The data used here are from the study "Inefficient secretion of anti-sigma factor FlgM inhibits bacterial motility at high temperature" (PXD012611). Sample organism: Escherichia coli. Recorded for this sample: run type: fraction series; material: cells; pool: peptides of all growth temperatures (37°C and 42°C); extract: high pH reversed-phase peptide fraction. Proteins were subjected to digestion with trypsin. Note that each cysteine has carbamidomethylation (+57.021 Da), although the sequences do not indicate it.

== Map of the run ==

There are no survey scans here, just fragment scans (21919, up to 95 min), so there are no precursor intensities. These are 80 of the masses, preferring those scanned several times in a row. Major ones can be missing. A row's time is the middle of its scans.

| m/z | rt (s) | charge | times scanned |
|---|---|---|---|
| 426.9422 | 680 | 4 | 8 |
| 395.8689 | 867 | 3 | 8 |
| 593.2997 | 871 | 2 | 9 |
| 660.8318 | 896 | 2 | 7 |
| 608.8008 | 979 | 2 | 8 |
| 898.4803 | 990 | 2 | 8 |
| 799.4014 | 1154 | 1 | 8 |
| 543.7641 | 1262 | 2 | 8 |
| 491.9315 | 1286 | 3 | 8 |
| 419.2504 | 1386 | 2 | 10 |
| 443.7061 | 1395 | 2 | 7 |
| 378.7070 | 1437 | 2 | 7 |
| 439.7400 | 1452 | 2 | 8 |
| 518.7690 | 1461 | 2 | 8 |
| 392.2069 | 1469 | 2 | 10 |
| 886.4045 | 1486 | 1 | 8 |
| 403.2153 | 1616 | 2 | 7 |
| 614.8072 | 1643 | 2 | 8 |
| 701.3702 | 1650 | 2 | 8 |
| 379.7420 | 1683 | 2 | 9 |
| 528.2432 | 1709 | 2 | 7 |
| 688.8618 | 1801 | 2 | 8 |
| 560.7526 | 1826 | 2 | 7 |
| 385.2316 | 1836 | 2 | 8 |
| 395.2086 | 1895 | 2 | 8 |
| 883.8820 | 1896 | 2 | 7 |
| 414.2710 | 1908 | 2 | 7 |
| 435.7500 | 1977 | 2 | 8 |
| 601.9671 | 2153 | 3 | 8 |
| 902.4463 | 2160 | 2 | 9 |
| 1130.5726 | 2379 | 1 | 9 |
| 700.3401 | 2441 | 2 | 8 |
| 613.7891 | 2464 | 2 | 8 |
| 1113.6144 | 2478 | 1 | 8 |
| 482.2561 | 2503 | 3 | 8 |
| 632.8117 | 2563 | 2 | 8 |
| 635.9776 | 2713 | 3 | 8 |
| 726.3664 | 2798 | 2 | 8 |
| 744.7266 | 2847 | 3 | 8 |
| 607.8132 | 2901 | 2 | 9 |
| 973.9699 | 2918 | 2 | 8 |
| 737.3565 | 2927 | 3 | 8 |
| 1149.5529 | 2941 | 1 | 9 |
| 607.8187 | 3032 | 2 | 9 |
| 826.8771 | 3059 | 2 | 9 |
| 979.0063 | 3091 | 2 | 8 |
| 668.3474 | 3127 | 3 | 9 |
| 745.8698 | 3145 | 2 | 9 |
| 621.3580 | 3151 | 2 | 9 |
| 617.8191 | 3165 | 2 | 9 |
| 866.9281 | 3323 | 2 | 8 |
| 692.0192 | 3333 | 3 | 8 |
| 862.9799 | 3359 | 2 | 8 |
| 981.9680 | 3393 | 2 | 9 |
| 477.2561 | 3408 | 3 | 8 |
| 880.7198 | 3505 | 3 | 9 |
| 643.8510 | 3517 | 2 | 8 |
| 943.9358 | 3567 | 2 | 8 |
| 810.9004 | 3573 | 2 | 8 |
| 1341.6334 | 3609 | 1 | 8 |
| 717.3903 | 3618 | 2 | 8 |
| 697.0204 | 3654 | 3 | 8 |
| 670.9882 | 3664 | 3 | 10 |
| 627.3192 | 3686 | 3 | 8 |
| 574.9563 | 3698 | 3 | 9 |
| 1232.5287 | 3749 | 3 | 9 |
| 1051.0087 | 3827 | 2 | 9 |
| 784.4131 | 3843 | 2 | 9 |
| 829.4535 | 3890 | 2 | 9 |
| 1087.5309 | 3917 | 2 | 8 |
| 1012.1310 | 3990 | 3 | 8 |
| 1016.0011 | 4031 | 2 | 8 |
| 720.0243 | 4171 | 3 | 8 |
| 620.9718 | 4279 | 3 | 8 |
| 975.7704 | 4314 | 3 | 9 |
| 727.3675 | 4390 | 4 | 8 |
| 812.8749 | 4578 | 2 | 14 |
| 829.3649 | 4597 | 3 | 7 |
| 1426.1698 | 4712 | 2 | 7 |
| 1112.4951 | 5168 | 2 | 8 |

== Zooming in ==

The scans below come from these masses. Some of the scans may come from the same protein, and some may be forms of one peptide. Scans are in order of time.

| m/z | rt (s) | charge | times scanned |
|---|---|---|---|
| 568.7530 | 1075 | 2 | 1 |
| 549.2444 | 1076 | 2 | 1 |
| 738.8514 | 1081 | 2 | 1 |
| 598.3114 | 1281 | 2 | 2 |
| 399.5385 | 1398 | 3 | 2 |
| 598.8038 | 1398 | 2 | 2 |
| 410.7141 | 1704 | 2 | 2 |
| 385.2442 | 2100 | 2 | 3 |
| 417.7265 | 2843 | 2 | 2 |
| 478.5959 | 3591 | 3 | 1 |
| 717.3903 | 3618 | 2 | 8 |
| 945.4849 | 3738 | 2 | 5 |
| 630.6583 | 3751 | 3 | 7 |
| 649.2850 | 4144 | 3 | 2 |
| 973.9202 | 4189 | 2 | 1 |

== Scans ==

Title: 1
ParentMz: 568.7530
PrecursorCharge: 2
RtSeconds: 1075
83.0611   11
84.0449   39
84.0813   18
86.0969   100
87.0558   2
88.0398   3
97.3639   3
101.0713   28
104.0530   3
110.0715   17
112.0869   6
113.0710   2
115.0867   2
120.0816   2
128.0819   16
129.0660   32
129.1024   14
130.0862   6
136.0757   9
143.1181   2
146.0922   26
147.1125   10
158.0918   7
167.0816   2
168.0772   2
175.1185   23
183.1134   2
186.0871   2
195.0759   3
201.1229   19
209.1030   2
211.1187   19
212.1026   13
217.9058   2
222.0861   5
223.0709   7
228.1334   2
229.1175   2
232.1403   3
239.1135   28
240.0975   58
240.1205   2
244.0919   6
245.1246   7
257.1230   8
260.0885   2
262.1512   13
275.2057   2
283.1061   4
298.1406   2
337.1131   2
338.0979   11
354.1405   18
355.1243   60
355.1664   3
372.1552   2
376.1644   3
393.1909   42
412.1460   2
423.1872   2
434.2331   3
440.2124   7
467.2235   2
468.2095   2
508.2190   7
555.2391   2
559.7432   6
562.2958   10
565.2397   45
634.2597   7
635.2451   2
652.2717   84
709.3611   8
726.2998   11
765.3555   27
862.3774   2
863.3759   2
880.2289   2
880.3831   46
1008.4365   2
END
Candidates:
1) QQDLSGDMSR 0.99
Protein: N-acetylneuraminic acid outer membrane channel protein NanC (nanC, P69857)
Peak assignments:
ion	m/z
Q-NH3 immonium	84.04
L/I immonium	86.10
D immonium	88.04
a1	101.07
M immonium	104.05
R-NH3 immonium	112.09
y1-NH3	158.09
y1	175.12
LS-H2O internal	183.11
LS internal	201.12
DL internal	229.12
b2-H2O	239.11
b2-NH3	240.10
QD internal	244.09
y2-NH3	245.12
b2	257.12
SGD internal	260.09
y2	262.15
b3-H2O	354.14
b3-NH3	355.12
b3	372.16
y3-NH3	376.16
y3	393.19
b4-H2O	467.22
b4-NH3	468.21
y4	508.22
b5-NH3	555.24
parent-H2O++	559.74
y5	565.24
y6-H2O	634.26
y6-NH3	635.25
y6	652.27
b7-H2O	726.30
y7	765.36
y8-H2O	862.38
y8	880.38
y9	1008.44

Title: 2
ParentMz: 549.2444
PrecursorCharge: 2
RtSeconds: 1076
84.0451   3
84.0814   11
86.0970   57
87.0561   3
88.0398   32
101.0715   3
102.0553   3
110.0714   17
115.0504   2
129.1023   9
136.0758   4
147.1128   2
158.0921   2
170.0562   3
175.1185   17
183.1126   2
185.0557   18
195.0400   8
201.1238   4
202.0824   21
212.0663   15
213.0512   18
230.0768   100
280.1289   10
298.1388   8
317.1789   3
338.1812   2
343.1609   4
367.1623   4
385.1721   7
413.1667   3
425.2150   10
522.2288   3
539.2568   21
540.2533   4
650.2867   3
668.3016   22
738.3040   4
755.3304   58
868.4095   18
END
Candidates:
1) DNLSENSYR 0.99
Protein: N-acetylneuraminic acid outer membrane channel protein NanC (nanC, P69857)
Peak assignments:
ion	m/z
E-H2O immonium	84.05
L/I immonium	86.10
N immonium	87.06
a1	88.04
E immonium	102.06
Y immonium	136.08
y1-NH3	158.09
y1	175.12
LS-H2O internal	183.11
LS internal	201.12
a2	202.08
b2-H2O	212.07
b2-NH3	213.05
b2	230.08
y2	338.18
b3	343.16
b4-NH3	413.17
y3	425.22
y4-NH3	522.23
y4	539.26
y5-H2O	650.29
y5	668.30
y6-NH3	738.30
y6	755.33
y7	868.41

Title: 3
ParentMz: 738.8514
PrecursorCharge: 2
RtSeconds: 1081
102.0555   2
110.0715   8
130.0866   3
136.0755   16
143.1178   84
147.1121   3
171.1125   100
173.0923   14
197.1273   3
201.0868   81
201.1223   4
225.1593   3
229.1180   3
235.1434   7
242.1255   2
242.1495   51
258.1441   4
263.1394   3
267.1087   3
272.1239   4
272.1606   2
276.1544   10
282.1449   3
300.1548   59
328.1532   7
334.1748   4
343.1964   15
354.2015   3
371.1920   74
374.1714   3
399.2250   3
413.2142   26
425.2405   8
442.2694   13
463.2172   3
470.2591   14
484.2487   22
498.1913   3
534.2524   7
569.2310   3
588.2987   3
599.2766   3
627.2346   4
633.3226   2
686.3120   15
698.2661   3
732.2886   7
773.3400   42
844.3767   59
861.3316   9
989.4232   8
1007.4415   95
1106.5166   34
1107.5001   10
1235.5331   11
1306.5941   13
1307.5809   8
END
Candidates:
1) AVAEVYASSDAHEK 0.99
Protein: Catalase-peroxidase 1 (katG1, Q7A978) (or a close relative)
Peak assignments:
ion	m/z
E immonium	102.06
H immonium	110.07
y1-NH3	130.09
Y immonium	136.08
a2	143.12
y1	147.11
b2	171.11
AE-CO internal	173.09
AE internal	201.09
EV-CO internal	201.12
EV internal	229.12
VY-CO internal	235.14
b3	242.15
y2-H2O	258.14
VY internal	263.14
HE internal	267.11
y2	276.15
VAE-H2O internal	282.14
VAE internal	300.15
VYA internal	334.17
a4	343.20
b4	371.19
VAEV internal	399.23
y3	413.21
AEVY internal	463.22
b5	470.26
y4	484.25
y5	599.28
b6	633.32
y6	686.31
y7	773.34
y8	844.38
y9-H2O	989.42
y9	1007.44
y10	1106.52
y12	1306.59

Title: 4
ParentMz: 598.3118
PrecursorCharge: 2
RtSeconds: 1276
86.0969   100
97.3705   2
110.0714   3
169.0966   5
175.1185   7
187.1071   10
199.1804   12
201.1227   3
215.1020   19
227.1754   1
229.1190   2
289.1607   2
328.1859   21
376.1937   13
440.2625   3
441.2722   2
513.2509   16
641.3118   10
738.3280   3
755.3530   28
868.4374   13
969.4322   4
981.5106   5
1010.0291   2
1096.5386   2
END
Candidates:
1) VDLLNQHSNR 0.99
Protein: Catalase-peroxidase 1 (katG1, Q7A978) (or a close relative)
Peak assignments:
ion	m/z
L/I immonium	86.10
H immonium	110.07
y1	175.12
a2	187.11
LL-CO internal	199.18
DL-CO internal	201.12
b2	215.10
LL internal	227.18
DL internal	229.12
y2	289.16
b3	328.19
y3	376.19
b4	441.27
y4	513.25
y5	641.31
y6-NH3	738.33
y6	755.35
y7	868.44
y8	981.51
y9	1096.54

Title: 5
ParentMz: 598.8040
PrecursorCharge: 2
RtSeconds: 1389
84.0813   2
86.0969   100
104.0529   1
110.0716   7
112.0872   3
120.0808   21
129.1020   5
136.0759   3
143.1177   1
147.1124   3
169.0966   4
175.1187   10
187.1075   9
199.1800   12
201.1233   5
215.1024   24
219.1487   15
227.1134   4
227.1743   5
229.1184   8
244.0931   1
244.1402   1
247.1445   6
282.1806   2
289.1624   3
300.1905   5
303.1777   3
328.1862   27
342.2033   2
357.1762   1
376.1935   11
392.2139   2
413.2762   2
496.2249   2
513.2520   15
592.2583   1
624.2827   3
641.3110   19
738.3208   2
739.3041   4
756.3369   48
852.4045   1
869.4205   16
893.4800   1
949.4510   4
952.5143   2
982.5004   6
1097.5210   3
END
Compared with scan 4, this peptide measures about 0.98 Da heavier. Shared peaks include that scan's b2, b3, y1, y2, y3, y4 and y5. Shifted by that mass: that scan's y6 to 756.34, y7 to 869.42, y8 to 982.50.
Candidates:
1) VDLLN[Deamidated]QHSNR 0.99
Protein: Catalase-peroxidase 1 (katG1, Q7A978) (or a close relative)
Peak assignments:
ion	m/z
L/I immonium	86.10
H immonium	110.07
R-NH3 immonium	112.09
y1	175.12
a2	187.11
LL-CO internal	199.18
DL-CO internal	201.12
b2	215.10
LL internal	227.17
DL internal	229.12
N[Deamidated]Q internal	244.09
y2	289.16
a3	300.19
b3	328.19
DLL internal	342.20
LN[Deamidated]Q internal	357.18
y3	376.19
y4-NH3	496.22
y4	513.25
y5-NH3	624.28
y5	641.31
y6-H2O	738.32
y6-NH3	739.30
y6	756.34
y7	869.42
y8	982.50

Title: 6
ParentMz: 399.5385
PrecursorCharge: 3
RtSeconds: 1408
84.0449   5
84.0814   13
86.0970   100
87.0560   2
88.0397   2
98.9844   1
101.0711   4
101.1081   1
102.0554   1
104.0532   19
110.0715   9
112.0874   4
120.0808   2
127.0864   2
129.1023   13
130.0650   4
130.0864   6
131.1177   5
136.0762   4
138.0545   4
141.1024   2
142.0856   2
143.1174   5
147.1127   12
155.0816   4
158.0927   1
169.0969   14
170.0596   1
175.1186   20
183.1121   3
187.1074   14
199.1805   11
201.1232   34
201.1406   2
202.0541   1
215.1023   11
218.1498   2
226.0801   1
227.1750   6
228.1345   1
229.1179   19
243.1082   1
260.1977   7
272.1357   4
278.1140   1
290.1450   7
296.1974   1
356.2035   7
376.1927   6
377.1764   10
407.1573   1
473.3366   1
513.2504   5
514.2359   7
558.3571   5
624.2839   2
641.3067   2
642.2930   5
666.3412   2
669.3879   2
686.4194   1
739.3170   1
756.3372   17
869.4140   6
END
The same neutral mass as scan 5, at another charge and at about the same time. A modification may sit on another residue here, which would move the fragments between the two sites. The peaks in common include scan 5's b2, y1, y6 and y7.
Candidates:
1) VDLLNQHSN[Deamidated]R 0.95
Protein: Catalase-peroxidase 1 (katG1, Q7A978) (or a close relative)
Peak assignments:
ion	m/z
Q-NH3 immonium	84.04
L/I immonium	86.10
N immonium	87.06
D immonium	88.04
Q immonium	101.07
H immonium	110.07
R-NH3 immonium	112.09
y1-NH3	158.09
y1	175.12
a2	187.11
LL-CO internal	199.18
DL-CO internal	201.12
b2	215.10
LL internal	227.18
LN internal	228.13
DL internal	229.12
NQ internal	243.11
y2-H2O	272.14
y2	290.15
y3	377.18
y4	514.24
y5-H2O	624.28
y5	642.29
b6-NH3	666.34
y6-NH3	739.32
y6	756.34
y7	869.41

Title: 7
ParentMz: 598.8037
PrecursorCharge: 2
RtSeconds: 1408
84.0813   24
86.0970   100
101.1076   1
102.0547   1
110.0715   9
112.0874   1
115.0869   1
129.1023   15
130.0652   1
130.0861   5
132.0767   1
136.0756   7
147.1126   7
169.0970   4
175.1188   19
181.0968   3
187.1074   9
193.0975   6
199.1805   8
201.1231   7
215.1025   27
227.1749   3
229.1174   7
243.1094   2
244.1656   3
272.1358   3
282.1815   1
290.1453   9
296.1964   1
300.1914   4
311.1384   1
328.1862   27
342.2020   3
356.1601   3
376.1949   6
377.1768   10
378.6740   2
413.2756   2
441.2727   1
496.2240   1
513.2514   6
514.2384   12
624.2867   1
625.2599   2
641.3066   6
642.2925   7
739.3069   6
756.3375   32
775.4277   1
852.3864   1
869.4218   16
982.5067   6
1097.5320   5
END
The same precursor as scan 5 and at about the same time. A modification may sit on another residue here, which would move the fragments between the two sites. Shared peaks include scan 5's b2, b3, y1, y6, y7 and y8.
Candidates:
1) VDLLNQHSN[Deamidated]R 0.95
Protein: Catalase-peroxidase 1 (katG1, Q7A978) (or a close relative)
Peak assignments:
ion	m/z
L/I immonium	86.10
H immonium	110.07
R-NH3 immonium	112.09
y1	175.12
a2	187.11
LL-CO internal	199.18
DL-CO internal	201.12
b2	215.10
LL internal	227.17
DL internal	229.12
NQ internal	243.11
y2-H2O	272.14
y2	290.15
a3	300.19
b3	328.19
DLL internal	342.20
y3	377.18
y6++	378.67
a4	413.28
b4	441.27
y4-H2O	496.22
y4	514.24
y5-H2O	624.29
y5	642.29
y6-NH3	739.31
y6	756.34
y7	869.42
y8	982.51
y9	1097.53

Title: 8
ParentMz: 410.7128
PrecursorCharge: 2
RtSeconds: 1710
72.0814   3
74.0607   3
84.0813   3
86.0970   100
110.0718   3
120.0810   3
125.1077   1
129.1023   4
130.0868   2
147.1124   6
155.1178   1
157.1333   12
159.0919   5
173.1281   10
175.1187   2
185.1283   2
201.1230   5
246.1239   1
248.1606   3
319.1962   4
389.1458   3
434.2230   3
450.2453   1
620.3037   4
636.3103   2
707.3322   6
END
Candidates:
1) LSWDATK 0.99
Protein: N-acetylneuraminic acid outer membrane channel protein NanC (nanC, P69857)
Peak assignments:
ion	m/z
T immonium	74.06
K-NH3 immonium	84.08
L/I immonium	86.10
y1-H2O	129.10
y1-NH3	130.09
y1	147.11
W immonium	159.09
a2	173.13
b2	201.12
y2	248.16
y3	319.20
SWD internal	389.15
y4	434.22
y5	620.30
y6	707.33

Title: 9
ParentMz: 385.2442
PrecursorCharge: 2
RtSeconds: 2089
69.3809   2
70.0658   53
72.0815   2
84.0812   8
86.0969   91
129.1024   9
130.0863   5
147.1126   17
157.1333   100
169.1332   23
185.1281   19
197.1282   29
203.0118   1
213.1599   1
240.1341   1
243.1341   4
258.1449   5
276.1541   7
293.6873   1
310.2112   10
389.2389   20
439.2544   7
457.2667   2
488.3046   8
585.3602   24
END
Candidates:
1) ALPVLEK 0.99
Protein: Catalase-peroxidase 1 (katG1, Q7A978) (or a close relative)
Peak assignments:
ion	m/z
P immonium	70.07
V immonium	72.08
K-NH3 immonium	84.08
L/I immonium	86.10
y1-H2O	129.10
y1-NH3	130.09
y1	147.11
a2	157.13
PV-CO internal	169.13
b2	185.13
PV internal	197.13
VL internal	213.16
LE internal	243.13
y2-H2O	258.14
y2	276.15
LPV internal	310.21
y3	389.24
PVLE internal	439.25
y4	488.30
y5	585.36

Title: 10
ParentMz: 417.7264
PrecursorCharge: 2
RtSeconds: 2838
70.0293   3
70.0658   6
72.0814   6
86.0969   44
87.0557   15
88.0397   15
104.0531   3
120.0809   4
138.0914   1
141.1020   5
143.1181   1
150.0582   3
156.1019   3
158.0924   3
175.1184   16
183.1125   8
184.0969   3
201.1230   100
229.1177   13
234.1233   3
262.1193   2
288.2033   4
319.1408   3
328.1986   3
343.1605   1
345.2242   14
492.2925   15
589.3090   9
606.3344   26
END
Candidates:
1) DLNFGIR 0.99
Protein: N-acetylneuraminic acid outer membrane channel protein NanC (nanC, P69857)
Peak assignments:
ion	m/z
L/I immonium	86.10
N immonium	87.06
a1	88.04
F immonium	120.08
y1-NH3	158.09
y1	175.12
a2	201.12
b2	229.12
NF-CO internal	234.12
NF internal	262.12
y2	288.20
NFG internal	319.14
y3-NH3	328.20
b3	343.16
y3	345.22
y4	492.29
y5-NH3	589.31
y5	606.33

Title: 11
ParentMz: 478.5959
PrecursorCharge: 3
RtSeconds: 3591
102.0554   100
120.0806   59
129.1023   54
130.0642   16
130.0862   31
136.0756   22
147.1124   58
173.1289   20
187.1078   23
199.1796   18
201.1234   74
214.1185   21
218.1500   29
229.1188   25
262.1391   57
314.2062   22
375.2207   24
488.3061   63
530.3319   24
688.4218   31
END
Candidates:
1) LDVSTTESLLIDK 0.99
Protein: Catalase-peroxidase 1 (katG1, Q7A978) (or a close relative)
Peak assignments:
ion	m/z
E immonium	102.06
y1-H2O	129.10
y1-NH3	130.09
y1	147.11
VS internal	187.11
a2	201.12
b2	229.12
y2	262.14
SLL internal	314.21
y3	375.22
y4	488.31
y6	688.42

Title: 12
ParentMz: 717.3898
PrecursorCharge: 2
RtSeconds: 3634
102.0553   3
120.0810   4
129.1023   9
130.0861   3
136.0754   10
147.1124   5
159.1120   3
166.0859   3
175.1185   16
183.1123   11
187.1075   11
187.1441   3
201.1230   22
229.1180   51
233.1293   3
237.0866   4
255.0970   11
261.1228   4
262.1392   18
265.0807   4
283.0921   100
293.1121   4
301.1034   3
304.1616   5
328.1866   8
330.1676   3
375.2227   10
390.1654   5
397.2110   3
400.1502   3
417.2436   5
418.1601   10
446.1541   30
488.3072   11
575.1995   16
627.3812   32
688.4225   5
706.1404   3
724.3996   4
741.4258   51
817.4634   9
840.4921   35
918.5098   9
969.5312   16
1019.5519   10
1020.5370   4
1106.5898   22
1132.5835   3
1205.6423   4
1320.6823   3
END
The same neutral mass as scan 11, in a different charge state. The peaks in common include scan 11's b2, y1, y2, y3, y4 and y6.
Candidates:
1) LDVSTTESLLIDK 0.99
Protein: Catalase-peroxidase 1 (katG1, Q7A978) (or a close relative)
Peak assignments:
ion	m/z
E immonium	102.06
y1-H2O	129.10
y1-NH3	130.09
y1	147.11
a2	201.12
b2	229.12
y2	262.14
b3	328.19
ESL internal	330.17
y3	375.22
b4-H2O	397.21
y4	488.31
y6	688.42
y7	817.46
y8	918.51
y9	1019.55
y10	1106.59
y12	1320.68

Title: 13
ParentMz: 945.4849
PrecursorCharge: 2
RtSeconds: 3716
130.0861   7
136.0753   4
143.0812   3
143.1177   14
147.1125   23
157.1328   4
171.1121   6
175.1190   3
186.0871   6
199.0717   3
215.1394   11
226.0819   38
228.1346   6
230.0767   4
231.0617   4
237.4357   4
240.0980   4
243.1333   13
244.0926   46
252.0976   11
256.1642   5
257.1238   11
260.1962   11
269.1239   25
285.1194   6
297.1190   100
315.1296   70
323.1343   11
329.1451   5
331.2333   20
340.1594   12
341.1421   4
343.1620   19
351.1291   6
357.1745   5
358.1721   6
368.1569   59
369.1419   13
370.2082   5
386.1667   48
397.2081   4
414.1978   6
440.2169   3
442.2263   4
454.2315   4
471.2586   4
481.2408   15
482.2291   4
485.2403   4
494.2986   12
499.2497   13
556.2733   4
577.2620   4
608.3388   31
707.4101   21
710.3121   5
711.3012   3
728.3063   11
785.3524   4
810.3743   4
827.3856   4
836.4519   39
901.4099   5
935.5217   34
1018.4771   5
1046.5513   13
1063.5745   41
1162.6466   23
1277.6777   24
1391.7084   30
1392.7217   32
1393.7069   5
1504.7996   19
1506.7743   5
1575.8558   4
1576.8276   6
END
Candidates:
1) ENAALNDVQVEVNYAIK 0.99
Protein: N-acetylneuraminic acid outer membrane channel protein NanC (nanC, P69857)
Peak assignments:
ion	m/z
y1-NH3	130.09
Y immonium	136.08
AA internal	143.08
y1	147.11
NA internal	186.09
b2-H2O	226.08
LN internal	228.13
ND internal	230.08
b2	244.09
AAL internal	256.16
NAA internal	257.12
y2	260.20
b3-H2O	297.12
b3	315.13
NDV internal	329.15
y3	331.23
LND internal	343.16
QVE internal	357.17
a4	358.17
b4-H2O	368.16
b4-NH3	369.14
NAAL internal	370.21
b4	386.17
ALND internal	414.20
LNDV internal	442.23
a5	471.26
b5-H2O	481.24
b5-NH3	482.23
y4	494.30
b5	499.25
y5	608.34
y6	707.41
b7-H2O	710.31
b7-NH3	711.30
b8	827.39
y7	836.45
y8	935.52
y9-NH3	1046.55
y9	1063.57
y10	1162.65
y11	1277.68
y12	1391.71
y12 iso1	1392.72
y13	1504.80

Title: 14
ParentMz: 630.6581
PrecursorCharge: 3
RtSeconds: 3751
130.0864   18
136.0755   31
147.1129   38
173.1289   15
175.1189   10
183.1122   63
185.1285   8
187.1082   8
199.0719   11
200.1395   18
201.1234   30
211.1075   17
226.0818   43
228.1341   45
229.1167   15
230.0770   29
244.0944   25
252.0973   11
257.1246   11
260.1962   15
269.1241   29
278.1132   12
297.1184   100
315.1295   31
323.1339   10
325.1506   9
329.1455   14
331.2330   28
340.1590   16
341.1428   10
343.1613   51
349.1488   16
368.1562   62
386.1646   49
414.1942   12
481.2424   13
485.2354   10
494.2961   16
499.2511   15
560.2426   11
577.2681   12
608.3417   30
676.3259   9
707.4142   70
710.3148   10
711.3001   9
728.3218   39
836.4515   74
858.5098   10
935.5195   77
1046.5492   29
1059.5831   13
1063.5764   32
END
The same neutral mass as scan 13, at another charge. Recurring here: scan 13's y2, y3, y4, y5, y6, y7, y8 and y9.
Candidates:
1) ENAALNDVQVEVNYAIK 0.99
Protein: N-acetylneuraminic acid outer membrane channel protein NanC (nanC, P69857)
Peak assignments:
ion	m/z
y1-NH3	130.09
Y immonium	136.08
y1	147.11
AL internal	185.13
LN-CO internal	200.14
VE-CO internal	201.12
VE-H2O internal	211.11
b2-H2O	226.08
LN internal	228.13
VE internal	229.12
ND internal	230.08
b2	244.09
NAA internal	257.12
y2	260.20
NY internal	278.11
b3-H2O	297.12
b3	315.13
NDV internal	329.15
y3	331.23
LND internal	343.16
NYA internal	349.15
b4-H2O	368.16
b4	386.16
b5-H2O	481.24
y4	494.30
b5	499.25
y5	608.34
y6	707.41
b7-H2O	710.31
b7-NH3	711.30
b7	728.32
y7	836.45
y8	935.52
y9-NH3	1046.55
y9	1063.58

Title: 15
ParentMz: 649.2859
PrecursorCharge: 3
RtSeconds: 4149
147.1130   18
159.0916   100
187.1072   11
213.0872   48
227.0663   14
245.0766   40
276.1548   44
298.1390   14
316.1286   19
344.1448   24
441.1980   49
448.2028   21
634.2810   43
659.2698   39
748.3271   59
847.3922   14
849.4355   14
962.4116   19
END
Candidates:
1) EDVWEPDLDVNWGDEK 0.99
Protein: Catalase-peroxidase 1 (katG1, Q7A978) (or a close relative)
Peak assignments:
ion	m/z
y1	147.11
W immonium	159.09
PD internal	213.09
b2-H2O	227.07
b2	245.08
y2	276.15
WE internal	316.13
b3	344.14
PDLD internal	441.20
y4	448.20
y5	634.28
b5	659.27
y6	748.33
y7	847.39
y8	962.41

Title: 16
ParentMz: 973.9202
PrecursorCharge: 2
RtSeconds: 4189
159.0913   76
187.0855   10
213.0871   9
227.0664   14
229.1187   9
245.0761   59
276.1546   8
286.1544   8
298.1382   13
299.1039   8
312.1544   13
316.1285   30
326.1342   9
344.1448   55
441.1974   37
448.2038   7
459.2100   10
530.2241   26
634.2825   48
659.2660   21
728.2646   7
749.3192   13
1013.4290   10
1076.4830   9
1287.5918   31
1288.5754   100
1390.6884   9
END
Against scan 15, the neutral mass is about 0.99 Da heavier. Recurring here: scan 15's b2, b3, b5, y2, y4 and y5.
Candidates:
1) EDVWEPDLDVN[Deamidated]WGDEK 0.99
Protein: Catalase-peroxidase 1 (katG1, Q7A978) (or a close relative)
Peak assignments:
ion	m/z
W immonium	159.09
PD internal	213.09
b2-H2O	227.07
DL internal	229.12
b2	245.08
y2	276.15
VW internal	286.15
WE internal	316.13
b3-H2O	326.13
b3	344.14
PDLD internal	441.20
y4	448.20
b4	530.22
y5	634.28
b5	659.27
y9	1076.48
y11	1288.58

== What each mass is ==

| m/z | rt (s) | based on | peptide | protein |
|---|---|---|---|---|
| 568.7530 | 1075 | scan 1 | QQDLSGDMSR | nanC |
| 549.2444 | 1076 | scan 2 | DNLSENSYR | nanC |
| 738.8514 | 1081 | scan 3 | AVAEVYASSDAHEK | katG1 (or a close relative) |
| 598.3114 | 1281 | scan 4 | VDLLNQHSNR | katG1 (or a close relative) |
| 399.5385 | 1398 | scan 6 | VDLLNQHSN[Deamidated]R | katG1 (or a close relative) |
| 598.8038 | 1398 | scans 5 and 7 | VDLLN[Deamidated]QHSNR | katG1 (or a close relative) |
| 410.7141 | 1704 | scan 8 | LSWDATK | nanC |
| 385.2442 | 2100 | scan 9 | ALPVLEK | katG1 (or a close relative) |
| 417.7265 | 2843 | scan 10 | DLNFGIR | nanC |
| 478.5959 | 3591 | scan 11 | LDVSTTESLLIDK | katG1 (or a close relative) |
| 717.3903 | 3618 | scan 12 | LDVSTTESLLIDK | katG1 (or a close relative) |
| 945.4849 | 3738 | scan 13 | ENAALNDVQVEVNYAIK | nanC |
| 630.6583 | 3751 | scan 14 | ENAALNDVQVEVNYAIK | nanC |
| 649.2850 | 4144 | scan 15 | EDVWEPDLDVNWGDEK | katG1 (or a close relative) |
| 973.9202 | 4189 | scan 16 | EDVWEPDLDVN[Deamidated]WGDEK | katG1 (or a close relative) |

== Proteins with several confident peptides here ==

- Scans 1, 2, 8, 10, 13 and 14: 5 peptides of N-acetylneuraminic acid outer membrane channel protein NanC (nanC, P69857). These scans cover residues 71-87, 115-128, 138-147 and 223-231 of its 238 residues.
- Scans 3, 4, 5, 6, 7, 9, 11, 12, 15 and 16: 5 peptides of Catalase-peroxidase 1 (katG1, Q7A978). These scans cover residues 43-52, 186-201, 509-515, 586-598 and 692-705 of its 726 residues. Each could also come from a close relative.